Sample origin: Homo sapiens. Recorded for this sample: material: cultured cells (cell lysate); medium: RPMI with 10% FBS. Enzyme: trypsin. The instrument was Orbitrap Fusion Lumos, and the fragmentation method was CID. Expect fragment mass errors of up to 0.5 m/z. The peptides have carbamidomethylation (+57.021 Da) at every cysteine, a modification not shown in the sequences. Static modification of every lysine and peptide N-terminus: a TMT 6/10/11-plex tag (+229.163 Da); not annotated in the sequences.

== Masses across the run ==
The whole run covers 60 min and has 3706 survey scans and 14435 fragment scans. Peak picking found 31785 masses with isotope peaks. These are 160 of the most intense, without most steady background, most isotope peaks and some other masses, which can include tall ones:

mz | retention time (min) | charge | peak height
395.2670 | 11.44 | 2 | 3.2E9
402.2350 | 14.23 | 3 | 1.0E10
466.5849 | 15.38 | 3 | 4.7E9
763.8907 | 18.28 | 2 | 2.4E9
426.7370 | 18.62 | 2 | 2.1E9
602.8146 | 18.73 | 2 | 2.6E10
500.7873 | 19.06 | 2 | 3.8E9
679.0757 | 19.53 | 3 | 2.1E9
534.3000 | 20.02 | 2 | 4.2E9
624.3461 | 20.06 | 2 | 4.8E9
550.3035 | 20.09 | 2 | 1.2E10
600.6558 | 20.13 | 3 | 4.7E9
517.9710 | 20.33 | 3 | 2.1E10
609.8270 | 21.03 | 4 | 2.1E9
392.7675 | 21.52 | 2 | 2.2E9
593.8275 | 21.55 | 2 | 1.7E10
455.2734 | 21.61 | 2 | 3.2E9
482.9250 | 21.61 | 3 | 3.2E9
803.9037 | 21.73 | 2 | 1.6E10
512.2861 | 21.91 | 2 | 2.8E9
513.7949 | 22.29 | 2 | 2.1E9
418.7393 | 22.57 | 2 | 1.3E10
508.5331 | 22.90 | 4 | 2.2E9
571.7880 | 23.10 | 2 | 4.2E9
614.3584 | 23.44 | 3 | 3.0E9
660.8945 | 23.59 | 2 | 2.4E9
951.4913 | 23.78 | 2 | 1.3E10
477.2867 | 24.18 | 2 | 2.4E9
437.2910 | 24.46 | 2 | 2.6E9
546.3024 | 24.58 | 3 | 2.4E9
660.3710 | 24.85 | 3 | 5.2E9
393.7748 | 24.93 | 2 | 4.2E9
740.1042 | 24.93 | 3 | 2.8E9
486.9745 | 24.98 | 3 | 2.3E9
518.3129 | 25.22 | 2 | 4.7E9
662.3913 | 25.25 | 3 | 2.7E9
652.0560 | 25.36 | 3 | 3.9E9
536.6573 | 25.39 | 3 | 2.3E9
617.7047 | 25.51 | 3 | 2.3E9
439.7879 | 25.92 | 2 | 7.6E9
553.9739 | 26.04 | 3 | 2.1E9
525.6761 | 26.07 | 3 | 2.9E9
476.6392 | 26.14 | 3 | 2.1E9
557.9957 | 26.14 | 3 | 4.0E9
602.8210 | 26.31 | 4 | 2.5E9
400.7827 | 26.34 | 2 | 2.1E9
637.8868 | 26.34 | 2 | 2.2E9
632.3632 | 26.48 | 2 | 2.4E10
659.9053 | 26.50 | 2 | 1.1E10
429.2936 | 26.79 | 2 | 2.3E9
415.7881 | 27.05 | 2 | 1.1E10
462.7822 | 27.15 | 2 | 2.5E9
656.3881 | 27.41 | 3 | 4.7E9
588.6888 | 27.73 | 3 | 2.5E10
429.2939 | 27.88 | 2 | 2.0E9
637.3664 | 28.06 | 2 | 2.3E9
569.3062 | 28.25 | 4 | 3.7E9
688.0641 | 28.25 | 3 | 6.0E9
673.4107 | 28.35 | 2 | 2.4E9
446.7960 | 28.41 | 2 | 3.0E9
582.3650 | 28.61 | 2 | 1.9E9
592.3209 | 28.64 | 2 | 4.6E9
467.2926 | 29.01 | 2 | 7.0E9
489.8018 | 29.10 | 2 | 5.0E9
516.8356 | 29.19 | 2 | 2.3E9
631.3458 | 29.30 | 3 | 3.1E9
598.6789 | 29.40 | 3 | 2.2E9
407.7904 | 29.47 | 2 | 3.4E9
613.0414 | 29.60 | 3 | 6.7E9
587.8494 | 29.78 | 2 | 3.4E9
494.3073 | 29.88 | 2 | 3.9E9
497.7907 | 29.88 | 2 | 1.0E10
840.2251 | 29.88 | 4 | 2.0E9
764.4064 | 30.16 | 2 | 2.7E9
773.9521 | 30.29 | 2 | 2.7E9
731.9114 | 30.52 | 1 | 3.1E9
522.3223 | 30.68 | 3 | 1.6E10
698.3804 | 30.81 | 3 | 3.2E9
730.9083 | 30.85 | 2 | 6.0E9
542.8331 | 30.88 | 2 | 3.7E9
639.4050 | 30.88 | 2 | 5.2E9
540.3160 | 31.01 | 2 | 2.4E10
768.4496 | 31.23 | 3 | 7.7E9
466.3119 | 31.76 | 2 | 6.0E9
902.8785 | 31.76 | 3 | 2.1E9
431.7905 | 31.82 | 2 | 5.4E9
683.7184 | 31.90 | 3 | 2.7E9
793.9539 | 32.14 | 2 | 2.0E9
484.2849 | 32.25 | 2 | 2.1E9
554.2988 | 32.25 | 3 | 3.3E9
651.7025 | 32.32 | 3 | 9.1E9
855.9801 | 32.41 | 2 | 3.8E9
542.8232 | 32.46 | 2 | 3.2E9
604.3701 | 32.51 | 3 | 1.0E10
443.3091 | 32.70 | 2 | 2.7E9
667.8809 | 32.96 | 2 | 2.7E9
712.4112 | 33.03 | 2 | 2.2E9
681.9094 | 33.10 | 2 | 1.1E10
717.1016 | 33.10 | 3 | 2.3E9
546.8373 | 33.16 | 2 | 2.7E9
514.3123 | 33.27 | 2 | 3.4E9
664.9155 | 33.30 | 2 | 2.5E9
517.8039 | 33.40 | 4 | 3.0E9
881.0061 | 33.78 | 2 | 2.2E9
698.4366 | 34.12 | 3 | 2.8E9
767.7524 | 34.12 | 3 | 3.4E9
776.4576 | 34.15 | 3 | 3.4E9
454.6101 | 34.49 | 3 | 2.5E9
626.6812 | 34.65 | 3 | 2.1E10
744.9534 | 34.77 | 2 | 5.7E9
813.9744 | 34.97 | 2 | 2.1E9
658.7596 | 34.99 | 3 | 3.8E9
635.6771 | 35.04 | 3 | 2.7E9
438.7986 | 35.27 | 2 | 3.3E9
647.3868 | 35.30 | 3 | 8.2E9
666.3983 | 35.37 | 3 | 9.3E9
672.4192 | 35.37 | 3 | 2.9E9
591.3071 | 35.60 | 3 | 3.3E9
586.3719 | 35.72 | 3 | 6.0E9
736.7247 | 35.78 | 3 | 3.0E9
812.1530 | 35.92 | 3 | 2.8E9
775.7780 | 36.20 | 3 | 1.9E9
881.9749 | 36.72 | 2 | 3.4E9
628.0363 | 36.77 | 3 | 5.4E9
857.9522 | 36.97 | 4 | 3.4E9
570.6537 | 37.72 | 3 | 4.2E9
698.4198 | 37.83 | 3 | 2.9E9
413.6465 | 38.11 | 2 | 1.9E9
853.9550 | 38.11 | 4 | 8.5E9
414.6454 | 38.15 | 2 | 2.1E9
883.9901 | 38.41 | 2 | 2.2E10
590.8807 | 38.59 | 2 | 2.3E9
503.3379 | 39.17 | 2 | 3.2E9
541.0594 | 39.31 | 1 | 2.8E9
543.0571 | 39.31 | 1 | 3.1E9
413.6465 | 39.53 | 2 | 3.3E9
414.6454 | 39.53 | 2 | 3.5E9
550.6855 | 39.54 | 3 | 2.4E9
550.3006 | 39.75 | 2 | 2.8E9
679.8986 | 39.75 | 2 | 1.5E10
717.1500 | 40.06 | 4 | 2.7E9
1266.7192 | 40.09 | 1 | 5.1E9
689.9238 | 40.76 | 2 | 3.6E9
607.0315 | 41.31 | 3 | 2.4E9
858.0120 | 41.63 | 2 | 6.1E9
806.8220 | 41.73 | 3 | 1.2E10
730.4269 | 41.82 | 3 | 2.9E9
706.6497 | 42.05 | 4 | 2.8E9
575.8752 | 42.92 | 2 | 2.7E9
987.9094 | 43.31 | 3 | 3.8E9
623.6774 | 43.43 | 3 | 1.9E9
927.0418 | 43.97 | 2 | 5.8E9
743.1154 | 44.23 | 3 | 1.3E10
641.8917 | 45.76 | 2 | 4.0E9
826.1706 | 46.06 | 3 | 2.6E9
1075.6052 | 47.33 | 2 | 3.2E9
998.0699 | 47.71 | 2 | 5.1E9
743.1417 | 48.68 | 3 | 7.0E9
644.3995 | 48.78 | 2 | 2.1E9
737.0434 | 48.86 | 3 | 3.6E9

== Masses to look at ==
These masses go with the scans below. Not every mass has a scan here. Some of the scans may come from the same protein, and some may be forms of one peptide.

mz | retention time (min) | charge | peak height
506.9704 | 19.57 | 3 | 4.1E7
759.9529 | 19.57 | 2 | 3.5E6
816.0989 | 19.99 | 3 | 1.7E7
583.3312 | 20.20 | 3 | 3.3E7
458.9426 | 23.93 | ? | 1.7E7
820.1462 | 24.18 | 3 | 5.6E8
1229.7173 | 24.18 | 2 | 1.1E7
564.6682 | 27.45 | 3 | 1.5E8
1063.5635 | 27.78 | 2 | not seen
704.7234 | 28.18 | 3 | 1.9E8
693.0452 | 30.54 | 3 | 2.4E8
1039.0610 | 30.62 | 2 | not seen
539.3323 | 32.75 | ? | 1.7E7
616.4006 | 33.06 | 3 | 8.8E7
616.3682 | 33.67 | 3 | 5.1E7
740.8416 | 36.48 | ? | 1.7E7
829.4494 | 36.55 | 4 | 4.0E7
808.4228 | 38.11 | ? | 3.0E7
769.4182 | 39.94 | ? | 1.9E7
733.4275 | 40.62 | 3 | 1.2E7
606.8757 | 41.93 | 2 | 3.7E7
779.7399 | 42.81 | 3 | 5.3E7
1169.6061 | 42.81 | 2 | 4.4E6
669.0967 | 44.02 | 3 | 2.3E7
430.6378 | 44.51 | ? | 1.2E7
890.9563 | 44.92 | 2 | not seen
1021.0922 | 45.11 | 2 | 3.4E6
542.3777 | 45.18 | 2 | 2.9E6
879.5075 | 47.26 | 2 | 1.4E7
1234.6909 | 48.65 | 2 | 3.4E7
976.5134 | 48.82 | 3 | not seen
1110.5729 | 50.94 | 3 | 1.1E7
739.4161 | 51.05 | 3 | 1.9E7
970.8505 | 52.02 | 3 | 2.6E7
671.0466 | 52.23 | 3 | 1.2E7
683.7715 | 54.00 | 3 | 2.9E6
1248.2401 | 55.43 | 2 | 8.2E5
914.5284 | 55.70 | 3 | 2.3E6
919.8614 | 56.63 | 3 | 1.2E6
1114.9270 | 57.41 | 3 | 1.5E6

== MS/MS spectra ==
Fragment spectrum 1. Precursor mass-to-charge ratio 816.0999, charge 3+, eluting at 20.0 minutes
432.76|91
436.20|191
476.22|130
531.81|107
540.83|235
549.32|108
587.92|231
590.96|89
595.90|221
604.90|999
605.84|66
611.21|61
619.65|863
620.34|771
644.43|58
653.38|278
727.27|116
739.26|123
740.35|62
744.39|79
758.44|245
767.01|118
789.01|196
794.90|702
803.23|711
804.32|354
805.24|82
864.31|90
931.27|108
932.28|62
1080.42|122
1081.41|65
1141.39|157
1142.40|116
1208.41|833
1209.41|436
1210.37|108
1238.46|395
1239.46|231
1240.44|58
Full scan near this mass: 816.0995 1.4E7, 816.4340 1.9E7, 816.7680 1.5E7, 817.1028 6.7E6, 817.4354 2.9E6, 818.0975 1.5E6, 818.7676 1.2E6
Sequences that fit:
#1 LQQQHSEQPPLQPSPVM[+15.9949]TR (confidence 99%)
From: Torsin-1A-interacting protein 1 (TOR1AIP1, Q5JTV8)
Interpreted peaks: 803.23 -> y_7, 931.27 -> y_8, 1141.39 -> y_10, 1238.46 -> y_11, 619.65 -> y_11(2+), 727.27 -> b_4, 864.31 -> b_5, 432.76 -> b_5(2+), 476.22 -> b_6(2+), 1080.42 -> b_7, 540.83 -> b_7(2+), 1208.41 -> b_8, 604.90 -> b_8(2+), 653.38 -> b_9(2+), 758.44 -> b_11(2+), 739.26 -> y_13-H2O(2+), 644.43 -> b_9-H2O(2+), 804.32 -> y_7 isotope, 932.28 -> y_8 isotope, 1081.41 -> b_7 isotope, 1142.40 -> y_10 isotope, 1209.41 -> b_8 isotope, 1239.46 -> y_11 isotope

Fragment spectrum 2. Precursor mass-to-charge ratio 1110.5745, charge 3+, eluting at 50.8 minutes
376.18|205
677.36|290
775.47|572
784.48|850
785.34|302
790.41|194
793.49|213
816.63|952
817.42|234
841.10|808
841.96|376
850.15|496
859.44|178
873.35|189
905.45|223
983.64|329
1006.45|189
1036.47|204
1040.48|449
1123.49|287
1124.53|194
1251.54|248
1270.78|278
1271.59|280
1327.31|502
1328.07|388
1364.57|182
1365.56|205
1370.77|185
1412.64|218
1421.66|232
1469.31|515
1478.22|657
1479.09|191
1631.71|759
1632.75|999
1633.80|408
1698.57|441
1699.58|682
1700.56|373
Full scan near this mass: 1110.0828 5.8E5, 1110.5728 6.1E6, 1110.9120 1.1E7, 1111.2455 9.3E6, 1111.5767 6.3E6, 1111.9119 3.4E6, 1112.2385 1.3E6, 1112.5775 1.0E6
Sequences that fit:
#1 EGHLFYCTCSTLPGLLQSMDLSTLK (confidence 99%)
From: Isoform 2 of UDP-N-acetylglucosamine transferase subunit ALG13 (ALG13, Q9NP73-2)
Interpreted peaks: 376.18 -> y_1, 677.36 -> y_4, 790.41 -> y_5, 905.45 -> y_6, 1036.47 -> y_7, 1123.49 -> y_8, 1251.54 -> y_9, 1364.57 -> y_10, 1631.71 -> y_13, 816.63 -> y_13(2+), 873.35 -> y_14(2+), 793.49 -> b_11(2+), 1698.57 -> b_12, 850.15 -> b_12(2+), 983.64 -> b_15(2+), 1040.48 -> b_16(2+), 1270.78 -> b_20(2+), 1327.31 -> b_21(2+), 1370.77 -> b_22(2+), 1421.66 -> b_23(2+), 1412.64 -> b_23-NH3(2+) or b_23-H2O(2+), 1124.53 -> y_8 isotope

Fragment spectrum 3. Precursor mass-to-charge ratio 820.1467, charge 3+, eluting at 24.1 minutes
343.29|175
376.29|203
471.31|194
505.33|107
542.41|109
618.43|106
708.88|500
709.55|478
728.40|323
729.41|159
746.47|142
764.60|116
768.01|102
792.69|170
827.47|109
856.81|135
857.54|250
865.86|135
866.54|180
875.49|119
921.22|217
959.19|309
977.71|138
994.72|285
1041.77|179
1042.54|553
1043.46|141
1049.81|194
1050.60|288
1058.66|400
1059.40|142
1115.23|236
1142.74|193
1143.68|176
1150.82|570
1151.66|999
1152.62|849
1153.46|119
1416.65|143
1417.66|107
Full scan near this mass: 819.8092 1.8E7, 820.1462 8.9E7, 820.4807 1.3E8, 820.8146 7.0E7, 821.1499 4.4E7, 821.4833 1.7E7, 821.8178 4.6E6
Sequences that fit:
#1 IQAGEVSQPSKEQLEK (confidence 99%)
From: Partner of Y14 and mago (PYM1, Q9BRP8)
Interpreted peaks: 376.29 -> y_1, 505.33 -> y_2, 618.43 -> y_3, 746.47 -> y_4, 875.49 -> y_5, 708.88 -> y_8(2+), 865.86 -> y_11(2+), 959.19 -> y_13(2+), 994.72 -> y_14(2+), 1058.66 -> y_15(2+), 343.29 -> b_1, 471.31 -> b_2, 542.41 -> b_3, 728.40 -> b_5, 827.47 -> b_6, 1042.54 -> b_8, 792.69 -> b_11(2+), 921.22 -> b_13(2+), 977.71 -> b_14(2+), 1049.81 -> y_15-H2O(2+), 1043.46 -> b_8 isotope

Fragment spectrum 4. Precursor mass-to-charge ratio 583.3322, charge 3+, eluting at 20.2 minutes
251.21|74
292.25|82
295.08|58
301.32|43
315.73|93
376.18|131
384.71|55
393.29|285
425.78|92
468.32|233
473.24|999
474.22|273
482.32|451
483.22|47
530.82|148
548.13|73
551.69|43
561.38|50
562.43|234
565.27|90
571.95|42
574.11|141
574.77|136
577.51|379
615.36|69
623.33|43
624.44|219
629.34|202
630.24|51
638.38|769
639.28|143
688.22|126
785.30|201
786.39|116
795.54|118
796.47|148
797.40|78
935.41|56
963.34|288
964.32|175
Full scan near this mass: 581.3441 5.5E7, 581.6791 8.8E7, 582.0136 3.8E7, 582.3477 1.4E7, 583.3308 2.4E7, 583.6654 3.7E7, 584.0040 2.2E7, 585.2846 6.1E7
Sequences that fit:
#1 RDEYGLPSQPK (confidence 99%)
From: 5'-3' exoribonuclease 1 (XRN1, Q8IZH2)
Interpreted peaks: 376.18 -> y_1, 301.32 -> y_3(2+), 688.22 -> y_4, 785.30 -> y_5, 393.29 -> y_5(2+), 624.44 -> y_9(2+), 251.21 -> b_2(2+), 315.73 -> b_3(2+), 425.78 -> b_5(2+), 963.34 -> b_6, 482.32 -> b_6(2+), 530.82 -> b_7(2+), 574.11 -> b_8(2+), 638.38 -> b_9(2+), 615.36 -> y_9-H2O(2+), 565.27 -> b_8-H2O(2+), 629.34 -> b_9-H2O(2+), 473.24 -> y_2 or a_2, 577.51 -> precursor-H2O(3+), 786.39 -> y_5 isotope, 964.32 -> b_6 isotope

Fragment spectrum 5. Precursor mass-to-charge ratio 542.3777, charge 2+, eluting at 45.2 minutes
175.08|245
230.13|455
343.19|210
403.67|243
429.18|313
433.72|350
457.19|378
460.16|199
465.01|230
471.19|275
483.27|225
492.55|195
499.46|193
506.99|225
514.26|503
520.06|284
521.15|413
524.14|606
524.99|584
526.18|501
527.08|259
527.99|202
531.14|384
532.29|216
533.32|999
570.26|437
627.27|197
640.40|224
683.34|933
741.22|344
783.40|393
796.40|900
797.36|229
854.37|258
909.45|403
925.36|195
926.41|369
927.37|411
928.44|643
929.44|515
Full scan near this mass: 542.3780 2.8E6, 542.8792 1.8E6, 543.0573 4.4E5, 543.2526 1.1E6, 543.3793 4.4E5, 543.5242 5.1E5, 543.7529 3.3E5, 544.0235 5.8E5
Sequences that fit:
#1 LNLILIR (confidence 75%)
#2 AGVLLLLR (confidence 15%)
Different peptides fit this precursor.
Interpreted peaks, assuming the first: 175.08 -> y_1, 514.26 -> y_4, 627.27 -> y_5, 741.22 -> y_6, 343.19 -> b_1, 457.19 -> b_2, 570.26 -> b_3, 683.34 -> b_4, 796.40 -> b_5, 909.45 -> b_6, 429.18 -> a_2, 533.32 -> precursor-H2O(2+), 797.36 -> b_5 isotope

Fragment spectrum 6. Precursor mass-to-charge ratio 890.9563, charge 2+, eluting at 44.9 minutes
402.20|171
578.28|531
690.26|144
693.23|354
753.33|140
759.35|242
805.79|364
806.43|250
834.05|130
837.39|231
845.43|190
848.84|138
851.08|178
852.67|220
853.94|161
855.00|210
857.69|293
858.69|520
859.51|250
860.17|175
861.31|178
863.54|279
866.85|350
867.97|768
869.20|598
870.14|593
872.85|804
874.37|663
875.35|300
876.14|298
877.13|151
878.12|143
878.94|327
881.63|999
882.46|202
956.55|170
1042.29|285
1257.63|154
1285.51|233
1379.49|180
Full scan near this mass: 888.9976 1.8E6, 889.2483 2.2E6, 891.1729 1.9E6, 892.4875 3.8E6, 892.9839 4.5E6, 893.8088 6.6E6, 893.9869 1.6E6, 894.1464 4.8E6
Sequences that fit: no reliable match

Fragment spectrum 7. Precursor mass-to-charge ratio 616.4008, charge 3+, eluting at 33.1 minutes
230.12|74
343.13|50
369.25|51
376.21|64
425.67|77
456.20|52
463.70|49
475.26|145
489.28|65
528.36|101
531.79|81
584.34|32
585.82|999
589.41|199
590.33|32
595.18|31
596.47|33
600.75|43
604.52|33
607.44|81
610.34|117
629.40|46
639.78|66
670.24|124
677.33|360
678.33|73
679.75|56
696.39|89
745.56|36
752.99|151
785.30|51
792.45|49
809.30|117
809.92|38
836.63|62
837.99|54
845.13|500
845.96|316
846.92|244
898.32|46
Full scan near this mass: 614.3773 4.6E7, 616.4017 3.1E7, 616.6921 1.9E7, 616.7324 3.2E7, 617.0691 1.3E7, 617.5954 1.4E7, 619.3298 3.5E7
Sequences that fit:
#1 LLLKEDSTLK (confidence 99%)
From: UPF0538 protein C2orf76 (C2orf76, Q3KRA6)
Interpreted peaks: 376.21 -> y_1, 489.28 -> y_2, 677.33 -> y_4, 792.45 -> y_5, 639.78 -> y_7(2+), 696.39 -> y_8(2+), 752.99 -> y_9(2+), 343.13 -> b_1, 456.20 -> b_2, 528.36 -> b_5(2+), 585.82 -> b_6(2+), 629.40 -> b_7(2+), 679.75 -> b_8(2+), 610.34 -> precursor-H2O(3+), 678.33 -> y_4 isotope

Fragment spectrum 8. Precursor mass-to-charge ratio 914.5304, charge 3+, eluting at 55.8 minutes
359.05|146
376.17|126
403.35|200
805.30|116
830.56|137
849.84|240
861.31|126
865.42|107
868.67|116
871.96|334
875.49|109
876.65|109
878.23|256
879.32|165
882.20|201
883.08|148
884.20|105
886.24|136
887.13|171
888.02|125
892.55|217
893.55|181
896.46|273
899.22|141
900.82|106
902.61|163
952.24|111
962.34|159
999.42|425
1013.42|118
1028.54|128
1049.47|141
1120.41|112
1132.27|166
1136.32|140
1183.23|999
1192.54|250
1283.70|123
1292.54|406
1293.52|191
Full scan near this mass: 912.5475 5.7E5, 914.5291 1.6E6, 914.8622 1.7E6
Sequences that fit:
#1 QLSQSLLPAIVELAEDAKW[+15.9949]R (confidence 40%)
From: Serine/threonine-protein phosphatase 2A 65 kDa regulatory subunit A alpha isoform (PPP2R1A, P30153) (or a close relative), if the peptide is right
Interpreted peaks: 805.30 -> y_4, 403.35 -> y_4(2+), 1049.47 -> y_6, 1120.41 -> y_7, 871.96 -> y_13(2+), 1028.54 -> y_16(2+), 1136.32 -> y_18(2+), 1192.54 -> y_19(2+), 886.24 -> b_6, 999.42 -> b_7, 1183.23 -> b_18(2+), 359.05 -> y_2-H2O

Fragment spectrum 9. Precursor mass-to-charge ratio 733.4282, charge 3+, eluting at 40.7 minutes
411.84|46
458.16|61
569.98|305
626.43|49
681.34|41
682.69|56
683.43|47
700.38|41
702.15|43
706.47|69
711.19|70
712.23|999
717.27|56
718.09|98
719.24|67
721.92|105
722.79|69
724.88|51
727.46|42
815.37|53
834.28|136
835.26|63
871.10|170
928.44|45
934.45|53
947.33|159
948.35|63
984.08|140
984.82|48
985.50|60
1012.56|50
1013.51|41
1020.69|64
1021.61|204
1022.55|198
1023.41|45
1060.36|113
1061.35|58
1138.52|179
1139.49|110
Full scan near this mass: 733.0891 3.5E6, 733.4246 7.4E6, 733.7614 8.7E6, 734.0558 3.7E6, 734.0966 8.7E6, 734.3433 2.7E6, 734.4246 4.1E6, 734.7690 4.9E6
Sequences that fit:
#1 DVCTELLPLIKPQ[+0.9840]GR (confidence 95%)
From: Carbonyl reductase [NADPH] 1 (CBR1, P16152)
Interpreted peaks: 458.16 -> y_4, 815.37 -> y_5, 928.44 -> y_6, 1138.52 -> y_8, 569.98 -> y_8(2+), 626.43 -> y_9(2+), 834.28 -> b_5, 947.33 -> b_6, 1060.36 -> b_7, 871.10 -> b_11(2+), 984.08 -> b_13(2+), 1012.56 -> b_14(2+), 835.26 -> b_5 isotope, 948.35 -> b_6 isotope, 1061.35 -> b_7 isotope

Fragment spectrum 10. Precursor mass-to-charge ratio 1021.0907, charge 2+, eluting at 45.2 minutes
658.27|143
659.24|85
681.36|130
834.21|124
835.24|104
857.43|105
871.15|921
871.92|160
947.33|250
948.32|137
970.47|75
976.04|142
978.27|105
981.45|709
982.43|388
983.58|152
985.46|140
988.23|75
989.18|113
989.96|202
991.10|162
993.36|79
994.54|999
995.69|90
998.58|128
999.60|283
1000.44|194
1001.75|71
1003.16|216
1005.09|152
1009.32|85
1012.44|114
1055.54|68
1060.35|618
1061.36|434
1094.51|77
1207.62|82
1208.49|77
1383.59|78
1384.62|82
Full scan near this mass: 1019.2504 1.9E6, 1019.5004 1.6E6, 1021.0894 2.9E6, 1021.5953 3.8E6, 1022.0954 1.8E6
Against scan 9, this peptide measures about 157.10 Da lighter. Shared peaks include scan 9's b_5, b_6, b_7 and b_11(2+). Moved by the same mass: scan 9's y_5 to 658.27 (y_4 here), y_8 to 981.45 (y_7 here).
Sequences that fit:
#1 DVCTELLPLIKPQG (confidence 55%)
From: Carbonyl reductase [NADPH] 1 (CBR1, P16152), if the peptide is right
Interpreted peaks: 658.27 -> y_4, 981.45 -> y_7, 1094.51 -> y_8, 1207.62 -> y_9, 834.21 -> b_5, 947.33 -> b_6, 1060.35 -> b_7, 1383.59 -> b_10, 871.15 -> b_11(2+), 948.32 -> b_6 isotope, 982.43 -> y_7 isotope, 1061.36 -> b_7 isotope, 1208.49 -> y_9 isotope, 1384.62 -> b_10 isotope

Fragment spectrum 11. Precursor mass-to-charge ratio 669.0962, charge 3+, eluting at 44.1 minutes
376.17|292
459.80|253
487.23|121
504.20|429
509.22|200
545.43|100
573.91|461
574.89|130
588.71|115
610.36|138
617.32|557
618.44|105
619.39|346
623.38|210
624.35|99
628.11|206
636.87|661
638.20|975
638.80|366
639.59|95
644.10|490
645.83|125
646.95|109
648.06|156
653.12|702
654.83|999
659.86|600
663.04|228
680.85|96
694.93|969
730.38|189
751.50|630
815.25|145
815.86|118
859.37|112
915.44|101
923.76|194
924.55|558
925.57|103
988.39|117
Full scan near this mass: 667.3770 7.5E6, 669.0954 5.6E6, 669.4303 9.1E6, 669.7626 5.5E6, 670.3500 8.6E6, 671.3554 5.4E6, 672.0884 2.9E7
Sequences that fit:
#1 LKFAVEEIIQK (confidence 99%)
From: Latexin (LXN, Q9BS40)
Interpreted peaks: 376.17 -> y_1, 504.20 -> y_2, 617.32 -> y_3, 730.38 -> y_4, 859.37 -> y_5, 988.39 -> y_6, 653.12 -> y_9(2+), 459.80 -> b_4(2+), 509.22 -> b_5(2+), 573.91 -> b_6(2+), 638.20 -> b_7(2+), 694.93 -> b_8(2+), 751.50 -> b_9(2+), 815.86 -> b_10(2+), 487.23 -> y_2-NH3, 663.04 -> precursor-H2O(3+), 618.44 -> y_3 isotope

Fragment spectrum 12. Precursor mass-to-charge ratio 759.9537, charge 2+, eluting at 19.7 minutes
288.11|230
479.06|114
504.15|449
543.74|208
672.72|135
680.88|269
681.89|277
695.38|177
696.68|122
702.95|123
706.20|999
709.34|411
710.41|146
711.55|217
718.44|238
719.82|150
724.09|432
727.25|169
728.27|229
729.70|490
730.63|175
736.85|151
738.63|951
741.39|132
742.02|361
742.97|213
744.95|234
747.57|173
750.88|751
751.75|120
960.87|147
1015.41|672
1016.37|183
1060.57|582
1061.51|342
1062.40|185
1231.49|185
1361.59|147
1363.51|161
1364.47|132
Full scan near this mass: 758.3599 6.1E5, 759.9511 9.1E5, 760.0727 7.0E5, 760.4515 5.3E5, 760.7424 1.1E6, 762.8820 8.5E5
Sequences that fit:
#1 ELAKDSELR (confidence 85%)
From: KRR1 small subunit processome component homolog (KRR1, Q13601)
Interpreted peaks: 288.11 -> y_2, 504.15 -> y_4, 1015.41 -> b_5, 1231.49 -> b_7, 750.88 -> precursor-H2O(2+), 1016.37 -> b_5 isotope

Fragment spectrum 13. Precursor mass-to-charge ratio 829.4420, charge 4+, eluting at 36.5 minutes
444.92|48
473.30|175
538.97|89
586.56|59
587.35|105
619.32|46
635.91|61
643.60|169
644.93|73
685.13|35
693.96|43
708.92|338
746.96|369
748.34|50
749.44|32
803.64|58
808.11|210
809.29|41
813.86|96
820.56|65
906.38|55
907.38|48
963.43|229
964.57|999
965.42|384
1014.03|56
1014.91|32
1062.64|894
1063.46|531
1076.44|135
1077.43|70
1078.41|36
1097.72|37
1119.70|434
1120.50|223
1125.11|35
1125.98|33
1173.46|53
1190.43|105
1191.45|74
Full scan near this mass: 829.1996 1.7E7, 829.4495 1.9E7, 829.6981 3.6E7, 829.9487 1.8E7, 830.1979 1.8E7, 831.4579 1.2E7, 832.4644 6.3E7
Sequences that fit:
#1 LYLEGTGIN[+0.9840]PVPVDLHEQQLSLNQHNR (confidence 60%)
#2 LYLEGTGINPVPVDLHEQQLSLNQHNR at M+1 (confidence 15%)
#3 LYLEGTGINPVPVDLHEQQLSLNQHN[+0.9840]R (confidence 5%)
From: NAD kinase 2, mitochondrial (NADK2, Q4G0N4), if the peptide is right
Interpreted peaks, assuming the first: 964.57 -> y_16(2+), 643.60 -> y_16(3+), 1014.03 -> y_17(2+), 1062.64 -> y_18(2+), 708.92 -> y_18(3+), 1119.70 -> y_19(2+), 746.96 -> y_19(3+), 748.34 -> b_4, 963.43 -> b_7, 1076.44 -> b_8, 538.97 -> b_8(2+), 1173.46 -> b_9-H2O, 1077.43 -> b_8 isotope

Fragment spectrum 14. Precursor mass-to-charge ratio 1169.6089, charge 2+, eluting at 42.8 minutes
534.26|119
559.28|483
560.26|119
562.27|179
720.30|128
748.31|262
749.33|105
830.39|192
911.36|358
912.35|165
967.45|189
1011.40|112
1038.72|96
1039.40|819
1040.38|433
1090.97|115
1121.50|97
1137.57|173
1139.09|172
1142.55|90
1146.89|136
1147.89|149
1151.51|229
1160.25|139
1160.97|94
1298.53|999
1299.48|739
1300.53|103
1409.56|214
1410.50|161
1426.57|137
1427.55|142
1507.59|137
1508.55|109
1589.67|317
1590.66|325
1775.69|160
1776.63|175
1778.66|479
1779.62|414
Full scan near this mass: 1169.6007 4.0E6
Sequences that fit:
#1 ANFWYQPSFHGVDLSALR at M+1 (confidence 90%)
From: Histone-arginine methyltransferase CARM1 (CARM1, Q86X55)
Interpreted peaks: 559.28 -> y_5, 830.39 -> y_8, 967.45 -> y_9, 1298.53 -> y_12, 1426.57 -> y_13, 1589.67 -> y_14, 1775.69 -> y_15, 562.27 -> b_3, 748.31 -> b_4, 911.36 -> b_5, 1039.40 -> b_6, 1507.59 -> b_10, 1778.66 -> b_13, 1409.56 -> y_13-NH3, 534.26 -> a_3, 720.30 -> a_4, 1011.40 -> a_6, 1160.25 -> precursor-H2O(2+), 1160.97 -> precursor-NH3(2+), 560.26 -> y_5 isotope, 749.33 -> b_4 isotope, 912.35 -> b_5 isotope, 1040.38 -> b_6 isotope, 1299.48 -> y_12 isotope, 1410.50 -> y_13-NH3 isotope, 1427.55 -> y_13 isotope, 1508.55 -> b_10 isotope, 1590.66 -> y_14 isotope, 1776.63 -> y_15 isotope, 1779.62 -> b_13 isotope

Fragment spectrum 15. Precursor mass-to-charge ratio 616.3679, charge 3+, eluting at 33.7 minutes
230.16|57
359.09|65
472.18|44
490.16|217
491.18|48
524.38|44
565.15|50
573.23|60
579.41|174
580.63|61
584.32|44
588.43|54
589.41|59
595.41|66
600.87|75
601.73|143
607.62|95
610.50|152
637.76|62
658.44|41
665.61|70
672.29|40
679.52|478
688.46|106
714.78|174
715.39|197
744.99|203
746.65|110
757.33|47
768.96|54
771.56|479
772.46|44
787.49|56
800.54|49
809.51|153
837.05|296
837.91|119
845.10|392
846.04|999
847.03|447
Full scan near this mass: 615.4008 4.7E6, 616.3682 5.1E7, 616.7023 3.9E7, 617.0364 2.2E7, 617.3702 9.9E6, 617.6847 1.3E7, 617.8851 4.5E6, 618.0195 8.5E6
Sequences that fit:
#1 ELTVQKAEALMR (confidence 99%)
From: Protein cholesin (CHLSN, Q9BRJ6)
Interpreted peaks: 490.16 -> y_4, 524.38 -> y_7(2+), 588.43 -> y_8(2+), 637.76 -> y_9(2+), 688.46 -> y_10(2+), 744.99 -> y_11(2+), 359.09 -> b_1, 573.23 -> b_3, 672.29 -> b_4, 800.54 -> b_5, 679.52 -> b_8(2+), 715.39 -> b_9(2+), 771.56 -> b_10(2+), 837.05 -> b_11(2+), 579.41 -> b_6(2+) or y_8-H2O(2+), 610.50 -> precursor-H2O(3+), 491.18 -> y_4 isotope

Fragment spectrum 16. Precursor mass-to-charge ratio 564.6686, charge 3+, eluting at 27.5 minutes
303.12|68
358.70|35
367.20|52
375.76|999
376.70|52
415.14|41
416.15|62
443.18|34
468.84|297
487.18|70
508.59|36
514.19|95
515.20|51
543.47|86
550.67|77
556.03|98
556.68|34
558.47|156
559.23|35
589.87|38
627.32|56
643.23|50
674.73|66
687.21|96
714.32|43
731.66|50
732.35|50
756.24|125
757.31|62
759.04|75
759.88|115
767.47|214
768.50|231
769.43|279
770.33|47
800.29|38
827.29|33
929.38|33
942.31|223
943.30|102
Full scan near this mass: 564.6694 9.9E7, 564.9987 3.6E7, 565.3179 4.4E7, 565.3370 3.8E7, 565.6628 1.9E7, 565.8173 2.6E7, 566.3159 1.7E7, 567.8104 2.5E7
Sequences that fit:
#1 NAVLEADFAKR (confidence 99%)
From: Proteasome subunit beta type-7 (PSMB7, Q99436)
Interpreted peaks: 375.76 -> y_4(2+), 468.84 -> y_6(2+), 589.87 -> y_8(2+), 674.73 -> y_10(2+), 415.14 -> b_2, 514.19 -> b_3, 627.32 -> b_4, 756.24 -> b_5, 827.29 -> b_6, 942.31 -> b_7, 759.88 -> b_10(2+), 732.35 -> y_4-H2O, 757.31 -> b_5 isotope, 943.30 -> b_7 isotope

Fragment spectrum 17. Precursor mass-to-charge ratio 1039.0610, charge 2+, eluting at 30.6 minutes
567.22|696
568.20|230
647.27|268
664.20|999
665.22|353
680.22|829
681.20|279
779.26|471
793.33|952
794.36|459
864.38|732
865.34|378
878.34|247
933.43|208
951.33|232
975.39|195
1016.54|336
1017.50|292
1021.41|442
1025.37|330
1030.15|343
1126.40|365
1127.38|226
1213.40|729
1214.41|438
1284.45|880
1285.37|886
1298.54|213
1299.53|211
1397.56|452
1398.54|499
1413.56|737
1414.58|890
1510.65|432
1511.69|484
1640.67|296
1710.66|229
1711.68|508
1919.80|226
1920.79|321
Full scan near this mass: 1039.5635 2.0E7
Sequences that fit:
#1 HAELIASTFVDQCK (confidence 99%)
From: Ataxin-10 (ATXN10, Q9UBB4)
Interpreted peaks: 664.20 -> y_3, 779.26 -> y_4, 878.34 -> y_5, 1025.37 -> y_6, 1126.40 -> y_7, 1213.40 -> y_8, 1284.45 -> y_9, 1397.56 -> y_10, 1510.65 -> y_11, 1710.66 -> y_13, 567.22 -> b_3, 680.22 -> b_4, 793.33 -> b_5, 864.38 -> b_6, 951.33 -> b_7, 1298.54 -> b_10, 1413.56 -> b_11, 647.27 -> y_3-NH3, 933.43 -> b_7-H2O, 1030.15 -> precursor-H2O(2+), 568.20 -> b_3 isotope, 665.22 -> y_3 isotope, 681.20 -> b_4 isotope, 794.36 -> b_5 isotope, 865.34 -> b_6 isotope, 1127.38 -> y_7 isotope, 1214.41 -> y_8 isotope, 1285.37 -> y_9 isotope, 1299.53 -> b_10 isotope, 1511.69 -> y_11 isotope

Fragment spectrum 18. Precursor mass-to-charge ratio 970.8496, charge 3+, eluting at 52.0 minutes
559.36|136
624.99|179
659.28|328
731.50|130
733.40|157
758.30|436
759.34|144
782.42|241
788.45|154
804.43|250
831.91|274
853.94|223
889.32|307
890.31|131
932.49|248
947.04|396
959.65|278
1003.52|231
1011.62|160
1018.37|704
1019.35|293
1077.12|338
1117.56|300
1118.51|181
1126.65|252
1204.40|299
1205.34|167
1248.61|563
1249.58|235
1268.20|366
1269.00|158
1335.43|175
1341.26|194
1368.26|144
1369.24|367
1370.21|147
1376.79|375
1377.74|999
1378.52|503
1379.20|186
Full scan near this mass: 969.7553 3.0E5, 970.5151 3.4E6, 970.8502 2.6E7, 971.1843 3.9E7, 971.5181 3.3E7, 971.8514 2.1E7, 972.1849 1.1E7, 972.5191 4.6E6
Sequences that fit:
#1 SVNEVMEWMNNVMNAQAKK (confidence 99%)
From: Heat shock protein 105 kDa (HSPH1, Q92598)
Interpreted peaks: 733.40 -> y_2, 804.43 -> y_3, 932.49 -> y_4, 1003.52 -> y_5, 1117.56 -> y_6, 559.36 -> y_6(2+), 1248.61 -> y_7, 624.99 -> y_7(2+), 731.50 -> y_9(2+), 788.45 -> y_10(2+), 853.94 -> y_11(2+), 947.04 -> y_12(2+), 1011.62 -> y_13(2+), 1077.12 -> y_14(2+), 1126.65 -> y_15(2+), 659.28 -> b_4, 758.30 -> b_5, 889.32 -> b_6, 1018.37 -> b_7, 1204.40 -> b_8, 1335.43 -> b_9, 782.42 -> b_11(2+), 831.91 -> b_12(2+), 1268.20 -> b_18(2+), 759.34 -> b_5 isotope, 890.31 -> b_6 isotope, 1019.35 -> b_7 isotope, 1118.51 -> y_6 isotope, 1205.34 -> b_8 isotope, 1249.58 -> y_7 isotope

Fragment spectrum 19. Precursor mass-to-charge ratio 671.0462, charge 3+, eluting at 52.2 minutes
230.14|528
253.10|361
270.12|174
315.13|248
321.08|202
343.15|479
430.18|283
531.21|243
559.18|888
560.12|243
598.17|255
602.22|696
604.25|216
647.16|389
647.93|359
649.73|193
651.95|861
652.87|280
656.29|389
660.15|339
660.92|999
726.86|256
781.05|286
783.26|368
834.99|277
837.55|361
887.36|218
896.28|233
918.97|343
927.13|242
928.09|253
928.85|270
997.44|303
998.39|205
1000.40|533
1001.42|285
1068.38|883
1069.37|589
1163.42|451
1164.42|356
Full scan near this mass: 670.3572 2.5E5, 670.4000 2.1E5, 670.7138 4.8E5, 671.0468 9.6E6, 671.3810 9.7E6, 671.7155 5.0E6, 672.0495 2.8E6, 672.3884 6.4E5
Sequences that fit:
#1 ISEDLRATLNAFLYR (confidence 99%)
From: ATPase family AAA domain-containing protein 3A (ATAD3A, Q9NVI7) (or a close relative)
Interpreted peaks: 598.17 -> y_4, 783.26 -> y_6, 896.28 -> y_7, 997.44 -> y_8, 1068.38 -> y_9, 726.86 -> y_12(2+), 834.99 -> y_14(2+), 343.15 -> b_1, 430.18 -> b_2, 559.18 -> b_3, 781.05 -> b_12(2+), 837.55 -> b_13(2+), 918.97 -> b_14(2+), 321.08 -> y_2-NH3, 656.29 -> b_4-H2O, 315.13 -> a_1, 531.21 -> a_3, 604.25 -> y_10-NH3(2+) or y_10-H2O(2+), 560.12 -> b_3 isotope, 998.39 -> y_8 isotope, 1069.37 -> y_9 isotope

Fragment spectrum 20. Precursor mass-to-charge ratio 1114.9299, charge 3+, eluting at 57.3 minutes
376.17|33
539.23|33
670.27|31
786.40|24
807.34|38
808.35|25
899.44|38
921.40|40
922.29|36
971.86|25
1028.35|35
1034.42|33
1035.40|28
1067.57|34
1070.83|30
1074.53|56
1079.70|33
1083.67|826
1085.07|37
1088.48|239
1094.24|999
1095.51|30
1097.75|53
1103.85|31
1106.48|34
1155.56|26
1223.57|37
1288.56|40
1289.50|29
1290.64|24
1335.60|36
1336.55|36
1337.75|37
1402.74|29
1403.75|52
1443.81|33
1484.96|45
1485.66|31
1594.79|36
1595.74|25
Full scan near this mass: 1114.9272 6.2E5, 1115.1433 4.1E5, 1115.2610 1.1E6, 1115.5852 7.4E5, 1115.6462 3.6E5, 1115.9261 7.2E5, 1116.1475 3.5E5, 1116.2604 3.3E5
Sequences that fit:
#1 LDNLTLM[+15.9949]EINTSGTFLTQALNHMYK (confidence 99%)
From: DNA replication complex GINS protein PSF2 (GINS2, Q9Y248)
Interpreted peaks: 376.17 -> y_1, 539.23 -> y_2, 670.27 -> y_3, 807.34 -> y_4, 921.40 -> y_5, 1034.42 -> y_6, 1594.79 -> y_11, 786.40 -> b_5, 899.44 -> b_6, 1288.56 -> b_9, 1088.48 -> y_7-NH3, 1485.66 -> b_11-H2O, 808.35 -> y_4 isotope, 1035.40 -> y_6 isotope, 1289.50 -> b_9 isotope, 1595.74 -> y_11 isotope

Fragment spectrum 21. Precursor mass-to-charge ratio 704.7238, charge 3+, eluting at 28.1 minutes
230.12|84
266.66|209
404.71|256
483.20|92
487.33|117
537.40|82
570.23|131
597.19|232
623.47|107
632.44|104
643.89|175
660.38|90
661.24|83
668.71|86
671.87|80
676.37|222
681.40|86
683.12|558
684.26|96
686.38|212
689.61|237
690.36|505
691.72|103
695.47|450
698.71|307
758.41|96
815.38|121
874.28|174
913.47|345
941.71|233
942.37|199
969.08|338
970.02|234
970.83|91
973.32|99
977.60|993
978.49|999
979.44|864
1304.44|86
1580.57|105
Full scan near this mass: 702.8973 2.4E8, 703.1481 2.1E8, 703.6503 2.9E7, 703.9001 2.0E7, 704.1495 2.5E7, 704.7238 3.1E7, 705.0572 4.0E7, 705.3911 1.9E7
Sequences that fit:
#1 GPVNYNVTTEFEKR (confidence 99%)
From: GPALPP motifs-containing protein 1 (GPALPP1, Q8IXQ4)
Interpreted peaks: 266.66 -> y_2(2+), 404.71 -> y_4(2+), 570.23 -> y_7(2+), 758.41 -> y_10(2+), 815.38 -> y_11(2+), 913.47 -> y_13(2+), 483.20 -> b_3, 597.19 -> b_4, 874.28 -> b_6, 973.32 -> b_7, 487.33 -> b_7(2+), 1304.44 -> b_10, 1580.57 -> b_12, 969.08 -> b_13(2+), 643.89 -> b_10-H2O(2+), 698.71 -> precursor-H2O(3+)

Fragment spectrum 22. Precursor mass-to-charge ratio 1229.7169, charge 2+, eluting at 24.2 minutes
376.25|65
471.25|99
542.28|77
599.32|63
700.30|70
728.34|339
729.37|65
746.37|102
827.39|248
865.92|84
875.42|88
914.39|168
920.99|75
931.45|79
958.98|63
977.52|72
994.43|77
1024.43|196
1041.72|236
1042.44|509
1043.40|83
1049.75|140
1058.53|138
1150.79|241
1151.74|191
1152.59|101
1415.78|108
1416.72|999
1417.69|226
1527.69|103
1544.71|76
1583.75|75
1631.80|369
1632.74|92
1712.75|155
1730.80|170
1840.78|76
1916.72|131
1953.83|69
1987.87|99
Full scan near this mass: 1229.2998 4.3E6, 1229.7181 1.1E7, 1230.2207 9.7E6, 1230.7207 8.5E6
The same neutral mass as scan 3, at another charge and at about the same time. Recurring here: scan 3's b_14(2+), y_1, y_4, y_5, y_11(2+), y_13(2+), y_14(2+) and y_15(2+).
Sequences that fit:
#1 IQAGEVSQPSKEQLEK (confidence 99%)
From: Partner of Y14 and mago (PYM1, Q9BRP8)
Interpreted peaks: 376.25 -> y_1, 746.37 -> y_4, 875.42 -> y_5, 1416.72 -> y_8, 1544.71 -> y_9, 1631.80 -> y_10, 1730.80 -> y_11, 865.92 -> y_11(2+), 958.98 -> y_13(2+), 1987.87 -> y_14, 994.43 -> y_14(2+), 1058.53 -> y_15(2+), 471.25 -> b_2, 542.28 -> b_3, 599.32 -> b_4, 728.34 -> b_5, 827.39 -> b_6, 914.39 -> b_7, 1042.44 -> b_8, 1583.75 -> b_11, 1712.75 -> b_12, 1840.78 -> b_13, 920.99 -> b_13(2+), 1953.83 -> b_14, 977.52 -> b_14(2+), 1527.69 -> y_9-NH3, 1049.75 -> y_15-H2O(2+), 1024.43 -> b_8-H2O, 700.30 -> a_5, 1043.40 -> b_8 isotope, 1417.69 -> y_8 isotope, 1632.74 -> y_10 isotope

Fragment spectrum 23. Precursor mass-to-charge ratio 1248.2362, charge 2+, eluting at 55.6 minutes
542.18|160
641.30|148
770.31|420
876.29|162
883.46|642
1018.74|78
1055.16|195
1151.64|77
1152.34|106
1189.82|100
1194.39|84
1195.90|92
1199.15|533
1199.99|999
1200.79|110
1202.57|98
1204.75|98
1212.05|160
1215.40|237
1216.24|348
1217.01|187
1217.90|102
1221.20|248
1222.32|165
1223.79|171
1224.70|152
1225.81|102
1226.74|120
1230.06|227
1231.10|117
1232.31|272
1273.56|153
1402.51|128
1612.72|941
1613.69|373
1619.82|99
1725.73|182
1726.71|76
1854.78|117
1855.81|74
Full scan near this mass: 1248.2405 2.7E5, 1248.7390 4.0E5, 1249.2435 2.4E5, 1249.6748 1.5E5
Sequences that fit:
#1 VVNVELPIEANLVW[+15.9949]QLGK (confidence 35%)
From: Heat shock protein 105 kDa (HSPH1, Q92598), if the peptide is right
Interpreted peaks: 876.29 -> y_5, 1202.57 -> y_8, 1273.56 -> y_9, 1402.51 -> y_10, 1612.72 -> y_12, 1725.73 -> y_13, 1854.78 -> y_14, 542.18 -> b_3, 641.30 -> b_4, 770.31 -> b_5, 883.46 -> b_6, 1619.82 -> b_13, 1613.69 -> y_12 isotope, 1726.71 -> y_13 isotope, 1855.81 -> y_14 isotope

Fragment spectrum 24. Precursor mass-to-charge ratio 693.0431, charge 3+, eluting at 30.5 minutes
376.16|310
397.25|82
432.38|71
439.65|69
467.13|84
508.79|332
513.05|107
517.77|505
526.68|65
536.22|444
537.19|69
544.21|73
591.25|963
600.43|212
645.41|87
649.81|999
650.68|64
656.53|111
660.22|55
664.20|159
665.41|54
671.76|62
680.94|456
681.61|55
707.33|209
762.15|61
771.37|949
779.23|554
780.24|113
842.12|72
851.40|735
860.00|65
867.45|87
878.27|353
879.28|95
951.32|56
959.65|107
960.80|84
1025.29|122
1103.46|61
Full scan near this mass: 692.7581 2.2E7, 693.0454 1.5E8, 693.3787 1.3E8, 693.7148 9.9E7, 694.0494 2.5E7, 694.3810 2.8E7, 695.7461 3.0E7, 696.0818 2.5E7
Same neutral mass as scan 17, in a different charge state and at about the same time. The peaks in common include scan 17's b_7, y_3, y_4, y_5 and y_6.
Sequences that fit:
#1 HAELIASTFVDQCK (confidence 99%)
From: Ataxin-10 (ATXN10, Q9UBB4)
Interpreted peaks: 376.16 -> y_1, 536.22 -> y_2, 664.20 -> y_3, 779.23 -> y_4, 878.27 -> y_5, 439.65 -> y_5(2+), 1025.29 -> y_6, 513.05 -> y_6(2+), 397.25 -> b_5(2+), 951.32 -> b_7, 526.68 -> b_8(2+), 600.43 -> b_9(2+), 649.81 -> b_10(2+), 707.33 -> b_11(2+), 771.37 -> b_12(2+), 851.40 -> b_13(2+), 467.13 -> b_7-H2O(2+), 517.77 -> b_8-H2O(2+), 591.25 -> b_9-H2O(2+), 537.19 -> y_2 isotope, 780.24 -> y_4 isotope, 879.28 -> y_5 isotope

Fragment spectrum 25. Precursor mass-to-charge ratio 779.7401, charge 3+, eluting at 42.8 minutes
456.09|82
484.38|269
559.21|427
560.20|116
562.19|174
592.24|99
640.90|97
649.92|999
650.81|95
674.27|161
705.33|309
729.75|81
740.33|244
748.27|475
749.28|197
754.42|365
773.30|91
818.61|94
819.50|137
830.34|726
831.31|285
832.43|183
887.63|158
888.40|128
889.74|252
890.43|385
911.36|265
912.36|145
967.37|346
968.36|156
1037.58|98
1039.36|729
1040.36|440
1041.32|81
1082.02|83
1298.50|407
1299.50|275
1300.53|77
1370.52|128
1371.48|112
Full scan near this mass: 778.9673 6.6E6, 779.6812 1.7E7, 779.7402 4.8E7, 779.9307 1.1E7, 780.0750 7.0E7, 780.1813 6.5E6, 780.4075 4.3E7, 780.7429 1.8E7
Sequences that fit:
#1 ANFWYQPSFHGVDLSALR (confidence 99%)
From: Histone-arginine methyltransferase CARM1 (CARM1, Q86X55)
Interpreted peaks: 559.21 -> y_5, 674.27 -> y_6, 773.30 -> y_7, 830.34 -> y_8, 967.37 -> y_9, 484.38 -> y_9(2+), 1298.50 -> y_12, 649.92 -> y_12(2+), 562.19 -> b_3, 748.27 -> b_4, 911.36 -> b_5, 456.09 -> b_5(2+), 1039.36 -> b_6, 1370.52 -> b_9, 754.42 -> b_10(2+), 889.74 -> b_13(2+), 1082.02 -> b_17(2+), 592.24 -> y_11-H2O(2+), 640.90 -> y_12-H2O(2+), 560.20 -> y_5 isotope, 749.28 -> b_4 isotope, 831.31 -> y_8 isotope, 912.36 -> b_5 isotope, 968.36 -> y_9 isotope, 1040.36 -> b_6 isotope, 1299.50 -> y_12 isotope, 1371.48 -> b_9 isotope

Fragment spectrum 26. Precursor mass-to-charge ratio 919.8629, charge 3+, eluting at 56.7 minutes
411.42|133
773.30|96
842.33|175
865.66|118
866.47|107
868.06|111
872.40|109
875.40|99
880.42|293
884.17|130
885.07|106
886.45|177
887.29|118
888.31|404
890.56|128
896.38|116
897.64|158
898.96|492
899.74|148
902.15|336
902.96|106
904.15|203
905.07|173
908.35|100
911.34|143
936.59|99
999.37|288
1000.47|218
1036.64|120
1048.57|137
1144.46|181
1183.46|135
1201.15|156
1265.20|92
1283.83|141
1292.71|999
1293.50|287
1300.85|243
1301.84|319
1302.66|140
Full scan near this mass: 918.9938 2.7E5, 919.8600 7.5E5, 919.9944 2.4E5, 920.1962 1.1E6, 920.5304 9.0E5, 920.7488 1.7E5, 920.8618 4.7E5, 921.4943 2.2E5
Sequences that fit:
#1 QLSQSLLPAIVELAEDAKW[+31.9898]R (confidence 75%)
From: Serine/threonine-protein phosphatase 2A 65 kDa regulatory subunit A alpha isoform (PPP2R1A, P30153) (or a close relative), if the peptide is right
Interpreted peaks: 411.42 -> y_4(2+), 880.42 -> y_13(2+), 1036.64 -> y_16(2+), 1144.46 -> y_18(2+), 1201.15 -> y_19(2+), 773.30 -> b_5, 886.45 -> b_6, 1183.46 -> b_18(2+), 1292.71 -> b_19(2+), 1048.57 -> y_6-NH3, 936.59 -> y_5 or y_14(2+), 887.29 -> b_6 isotope

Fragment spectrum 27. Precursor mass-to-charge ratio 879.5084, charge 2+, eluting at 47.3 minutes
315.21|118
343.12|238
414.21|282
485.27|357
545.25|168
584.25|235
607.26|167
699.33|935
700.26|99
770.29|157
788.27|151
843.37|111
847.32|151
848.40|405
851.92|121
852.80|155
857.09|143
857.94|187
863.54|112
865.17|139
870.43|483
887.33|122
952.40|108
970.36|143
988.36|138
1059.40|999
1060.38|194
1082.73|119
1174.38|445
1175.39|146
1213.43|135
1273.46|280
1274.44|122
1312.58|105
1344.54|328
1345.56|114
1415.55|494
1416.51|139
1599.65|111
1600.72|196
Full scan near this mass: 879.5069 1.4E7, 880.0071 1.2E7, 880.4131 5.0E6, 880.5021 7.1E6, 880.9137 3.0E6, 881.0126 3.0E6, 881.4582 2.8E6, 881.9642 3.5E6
Sequences that fit:
#1 LAAVDATVNQ[+0.9840]VLASR (confidence 90%)
#2 LAAVDATVN[+0.9840]QVLASR (confidence 5%)
Positional isomers that this scan does not fully resolve.
From: Protein disulfide-isomerase A6 (PDIA6, Q15084)
Interpreted peaks, assuming the first: 545.25 -> y_5, 788.27 -> y_7, 887.33 -> y_8, 988.36 -> y_9, 1059.40 -> y_10, 1174.38 -> y_11, 1273.46 -> y_12, 1344.54 -> y_13, 1415.55 -> y_14, 343.12 -> b_1, 414.21 -> b_2, 485.27 -> b_3, 584.25 -> b_4, 699.33 -> b_5, 770.29 -> b_6, 1213.43 -> b_10, 1312.58 -> b_11, 952.40 -> b_8-H2O, 315.21 -> a_1, 843.37 -> a_7, 970.36 -> b_8 or y_9-H2O, 870.43 -> precursor-H2O(2+), 700.26 -> b_5 isotope, 1060.38 -> y_10 isotope, 1175.39 -> y_11 isotope, 1274.44 -> y_12 isotope, 1345.56 -> y_13 isotope, 1416.51 -> y_14 isotope

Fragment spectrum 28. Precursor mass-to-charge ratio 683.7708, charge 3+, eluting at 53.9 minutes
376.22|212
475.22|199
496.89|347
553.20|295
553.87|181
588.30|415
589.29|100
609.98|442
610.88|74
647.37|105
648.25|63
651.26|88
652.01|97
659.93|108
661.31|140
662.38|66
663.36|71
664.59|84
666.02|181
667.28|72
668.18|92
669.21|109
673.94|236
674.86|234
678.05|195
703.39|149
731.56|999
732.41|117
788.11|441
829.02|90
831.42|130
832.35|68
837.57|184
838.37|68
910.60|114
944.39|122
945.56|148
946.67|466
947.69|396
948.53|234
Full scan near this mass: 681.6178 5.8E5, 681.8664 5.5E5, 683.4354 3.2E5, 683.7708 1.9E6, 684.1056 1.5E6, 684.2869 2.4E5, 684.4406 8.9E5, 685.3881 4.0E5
Sequences that fit:
#1 YLKEILQDLVK (confidence 99%)
From: Proteasome adapter and scaffold protein ECM29 (ECPAS, Q5VYK3)
Interpreted peaks: 376.22 -> y_1, 475.22 -> y_2, 588.30 -> y_3, 703.39 -> y_4, 831.42 -> y_5, 944.39 -> y_6, 496.89 -> b_4(2+), 609.98 -> b_6(2+), 673.94 -> b_7(2+), 731.56 -> b_8(2+), 788.11 -> b_9(2+), 837.57 -> b_10(2+), 553.20 -> b_5(2+) or y_10(3+), 589.29 -> y_3 isotope, 832.35 -> y_5 isotope

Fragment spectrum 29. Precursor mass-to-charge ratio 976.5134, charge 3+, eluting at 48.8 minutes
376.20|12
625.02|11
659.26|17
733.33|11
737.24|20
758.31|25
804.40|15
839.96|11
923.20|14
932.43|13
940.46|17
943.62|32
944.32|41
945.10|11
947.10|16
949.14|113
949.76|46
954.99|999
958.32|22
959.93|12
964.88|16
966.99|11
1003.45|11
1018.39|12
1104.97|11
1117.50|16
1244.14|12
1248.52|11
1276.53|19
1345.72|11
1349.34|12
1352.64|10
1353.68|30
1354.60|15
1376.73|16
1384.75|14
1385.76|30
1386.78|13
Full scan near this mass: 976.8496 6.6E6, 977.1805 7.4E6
Sequences that fit:
#1 SVNEVMEWM[+15.9949]NNVMNAQAKK at M+1 (confidence 50%)
#2 SVNEVMEW[+15.9949]MNNVMNAQAKK at M+1 (confidence 35%)
#3 SVNEVM[+15.9949]EWMNNVMNAQAKK at M+1 (confidence 5%)
Positional isomers that this scan does not fully resolve.
From: Heat shock protein 105 kDa (HSPH1, Q92598)
Interpreted peaks, assuming the first: 954.99 -> y_12(2+), 758.31 -> b_5

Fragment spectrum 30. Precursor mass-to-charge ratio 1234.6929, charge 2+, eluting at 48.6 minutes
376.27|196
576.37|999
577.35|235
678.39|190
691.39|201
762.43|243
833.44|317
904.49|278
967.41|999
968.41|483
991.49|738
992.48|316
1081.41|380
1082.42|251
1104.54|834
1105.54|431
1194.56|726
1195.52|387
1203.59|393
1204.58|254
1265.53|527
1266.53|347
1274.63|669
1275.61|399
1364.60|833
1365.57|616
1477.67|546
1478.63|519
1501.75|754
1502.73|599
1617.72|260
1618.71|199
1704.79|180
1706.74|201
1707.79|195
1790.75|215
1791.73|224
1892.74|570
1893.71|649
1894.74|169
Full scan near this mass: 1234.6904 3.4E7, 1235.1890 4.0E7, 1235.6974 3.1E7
Sequences that fit:
#1 TLSFSSDNIAVLSAAADSIK (confidence 99%)
From: WD repeat-containing protein 3 (WDR3, Q9UNX4)
Interpreted peaks: 376.27 -> y_1, 576.37 -> y_3, 691.39 -> y_4, 762.43 -> y_5, 833.44 -> y_6, 904.49 -> y_7, 991.49 -> y_8, 1104.54 -> y_9, 1203.59 -> y_10, 1274.63 -> y_11, 1501.75 -> y_13, 1790.75 -> y_16, 678.39 -> b_4, 967.41 -> b_7, 1081.41 -> b_8, 1194.56 -> b_9, 1265.53 -> b_10, 1364.60 -> b_11, 1477.67 -> b_12, 1706.74 -> b_15, 1892.74 -> b_17, 1617.72 -> b_14-H2O, 577.35 -> y_3 isotope, 968.41 -> b_7 isotope, 992.48 -> y_8 isotope, 1082.42 -> b_8 isotope, 1105.54 -> y_9 isotope, 1195.52 -> b_9 isotope, 1204.58 -> y_10 isotope, 1266.53 -> b_10 isotope, 1275.61 -> y_11 isotope, 1365.57 -> b_11 isotope, 1478.63 -> b_12 isotope, 1502.73 -> y_13 isotope, 1707.79 -> b_15 isotope, 1791.73 -> y_16 isotope, 1893.71 -> b_17 isotope

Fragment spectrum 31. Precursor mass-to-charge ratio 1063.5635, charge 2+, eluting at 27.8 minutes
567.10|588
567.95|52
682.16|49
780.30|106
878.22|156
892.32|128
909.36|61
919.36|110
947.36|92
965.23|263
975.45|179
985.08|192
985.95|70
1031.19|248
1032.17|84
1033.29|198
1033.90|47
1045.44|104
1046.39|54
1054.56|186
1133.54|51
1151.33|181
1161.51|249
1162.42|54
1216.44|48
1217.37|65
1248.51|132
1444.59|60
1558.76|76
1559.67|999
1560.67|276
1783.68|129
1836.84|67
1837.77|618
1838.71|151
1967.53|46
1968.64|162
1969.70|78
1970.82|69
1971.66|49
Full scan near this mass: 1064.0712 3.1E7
Sequences that fit:
#1 IFQKGESPVDYDGGR (confidence 90%)
From: Protein disulfide-isomerase A6 (PDIA6, Q15084)
Interpreted peaks: 567.10 -> y_5, 682.16 -> y_6, 878.22 -> y_8, 965.23 -> y_9, 1151.33 -> y_11, 1783.68 -> y_14, 892.32 -> y_14(2+), 975.45 -> b_4, 1161.51 -> b_6, 1248.51 -> b_7, 1444.59 -> b_9, 1559.67 -> b_10, 780.30 -> b_10(2+), 1837.77 -> b_12, 919.36 -> b_12(2+), 1133.54 -> a_6, 947.36 -> a_4 or y_9-H2O, 1054.56 -> precursor-H2O(2+), 567.95 -> y_5 isotope, 1162.42 -> b_6 isotope, 1560.67 -> b_10 isotope, 1838.71 -> b_12 isotope

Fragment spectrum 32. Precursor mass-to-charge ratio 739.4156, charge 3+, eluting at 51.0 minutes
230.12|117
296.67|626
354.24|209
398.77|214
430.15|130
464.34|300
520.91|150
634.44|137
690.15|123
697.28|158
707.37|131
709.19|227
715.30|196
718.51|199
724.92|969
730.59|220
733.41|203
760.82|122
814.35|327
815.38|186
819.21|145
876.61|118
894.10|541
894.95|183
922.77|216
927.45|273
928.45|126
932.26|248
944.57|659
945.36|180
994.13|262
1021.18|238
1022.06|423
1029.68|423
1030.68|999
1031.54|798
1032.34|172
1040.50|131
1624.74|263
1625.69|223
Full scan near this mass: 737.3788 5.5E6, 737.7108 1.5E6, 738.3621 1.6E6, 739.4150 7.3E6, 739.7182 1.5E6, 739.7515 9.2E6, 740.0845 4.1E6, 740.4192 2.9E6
Sequences that fit:
#1 VTPSTVLLQVLEDTCRR (confidence 99%)
From: Tether containing UBX domain for GLUT4 (ASPSCR1, Q9BZE9)
Interpreted peaks: 296.67 -> y_4(2+), 707.37 -> y_5, 354.24 -> y_5(2+), 894.10 -> y_15(2+), 944.57 -> y_16(2+), 430.15 -> b_2, 715.30 -> b_5, 814.35 -> b_6, 927.45 -> b_7, 464.34 -> b_7(2+), 1040.50 -> b_8, 520.91 -> b_8(2+), 634.44 -> b_10(2+), 1624.74 -> b_13, 1022.06 -> b_16(2+), 690.15 -> y_5-NH3, 819.21 -> y_6-NH3, 932.26 -> y_7-NH3, 697.28 -> b_5-H2O, 733.41 -> precursor-H2O(3+), 815.38 -> b_6 isotope, 928.45 -> b_7 isotope, 1625.69 -> b_13 isotope

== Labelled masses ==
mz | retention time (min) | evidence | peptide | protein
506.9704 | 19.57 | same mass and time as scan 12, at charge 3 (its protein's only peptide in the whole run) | ELAKDSELR | KRR1 (rests on one peptide)
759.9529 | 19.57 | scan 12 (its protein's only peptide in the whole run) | ELAKDSELR | KRR1 (rests on one peptide)
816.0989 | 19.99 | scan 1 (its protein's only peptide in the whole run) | LQQQHSEQPPLQPSPVM[+15.9949]TR | TOR1AIP1 (rests on one peptide)
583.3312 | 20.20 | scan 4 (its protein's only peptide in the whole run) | RDEYGLPSQPK | XRN1 (rests on one peptide)
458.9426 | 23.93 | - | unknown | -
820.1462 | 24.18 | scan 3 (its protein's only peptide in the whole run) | IQAGEVSQPSKEQLEK | PYM1 (rests on one peptide)
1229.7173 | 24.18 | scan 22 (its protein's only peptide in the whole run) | IQAGEVSQPSKEQLEK | PYM1 (rests on one peptide)
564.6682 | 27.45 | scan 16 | NAVLEADFAKR | PSMB7
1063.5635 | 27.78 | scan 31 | IFQKGESPVDYDGGR | PDIA6
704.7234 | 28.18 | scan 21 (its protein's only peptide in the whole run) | GPVNYNVTTEFEKR | GPALPP1 (rests on one peptide)
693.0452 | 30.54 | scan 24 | HAELIASTFVDQCK | ATXN10
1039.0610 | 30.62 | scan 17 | HAELIASTFVDQCK | ATXN10
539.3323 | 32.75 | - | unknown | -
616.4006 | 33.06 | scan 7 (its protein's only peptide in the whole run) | LLLKEDSTLK | C2orf76 (rests on one peptide)
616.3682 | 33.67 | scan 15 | ELTVQKAEALMR | CHLSN
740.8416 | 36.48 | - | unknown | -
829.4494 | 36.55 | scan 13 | LYLEGTGIN[+0.9840]PVPVDLHEQQLSLNQHNR (uncertain) | NADK2, if the peptide is right
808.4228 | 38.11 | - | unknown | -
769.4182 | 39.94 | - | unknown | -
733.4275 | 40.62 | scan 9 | DVCTELLPLIKPQ[+0.9840]GR | CBR1
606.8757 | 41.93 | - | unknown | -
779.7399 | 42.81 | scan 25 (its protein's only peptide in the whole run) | ANFWYQPSFHGVDLSALR | CARM1 (rests on one peptide)
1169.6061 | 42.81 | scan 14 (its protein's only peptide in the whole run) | ANFWYQPSFHGVDLSALR at M+1 | CARM1 (rests on one peptide)
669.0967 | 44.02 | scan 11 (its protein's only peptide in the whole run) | LKFAVEEIIQK | LXN (rests on one peptide)
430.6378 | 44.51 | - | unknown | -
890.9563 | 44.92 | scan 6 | unknown | -
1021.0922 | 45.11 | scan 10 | DVCTELLPLIKPQG (uncertain) | CBR1, if the peptide is right
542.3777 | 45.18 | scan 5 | LNLILIR (uncertain) | -
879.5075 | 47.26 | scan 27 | LAAVDATVNQ[+0.9840]VLASR (site uncertain) | PDIA6
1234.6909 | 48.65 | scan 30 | TLSFSSDNIAVLSAAADSIK | WDR3
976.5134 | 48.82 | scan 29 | SVNEVMEWM[+15.9949]NNVMNAQAKK at M+1 (site uncertain) | HSPH1
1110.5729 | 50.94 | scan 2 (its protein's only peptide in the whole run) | EGHLFYCTCSTLPGLLQSMDLSTLK | ALG13 (rests on one peptide)
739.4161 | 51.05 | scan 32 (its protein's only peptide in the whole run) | VTPSTVLLQVLEDTCRR | ASPSCR1 (rests on one peptide)
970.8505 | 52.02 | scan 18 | SVNEVMEWMNNVMNAQAKK | HSPH1
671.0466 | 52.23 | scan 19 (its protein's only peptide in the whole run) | ISEDLRATLNAFLYR | ATAD3A (or a close relative) (rests on one peptide)
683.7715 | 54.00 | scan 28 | YLKEILQDLVK | ECPAS
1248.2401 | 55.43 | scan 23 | VVNVELPIEANLVW[+15.9949]QLGK (only a guess) | HSPH1, if the peptide is right
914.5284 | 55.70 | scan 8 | QLSQSLLPAIVELAEDAKW[+15.9949]R (only a guess) | PPP2R1A (or a close relative), if the peptide is right
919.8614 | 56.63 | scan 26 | QLSQSLLPAIVELAEDAKW[+31.9898]R (uncertain) | PPP2R1A (or a close relative), if the peptide is right
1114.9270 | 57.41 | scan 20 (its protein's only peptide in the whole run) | LDNLTLM[+15.9949]EINTSGTFLTQALNHMYK | GINS2 (rests on one peptide)

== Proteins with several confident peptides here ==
- Scans 27 and 31: 2 peptides of Protein disulfide-isomerase A6 (PDIA6, Q15084). These scans cover residues 217-231 and 242-256 of its 440 residues.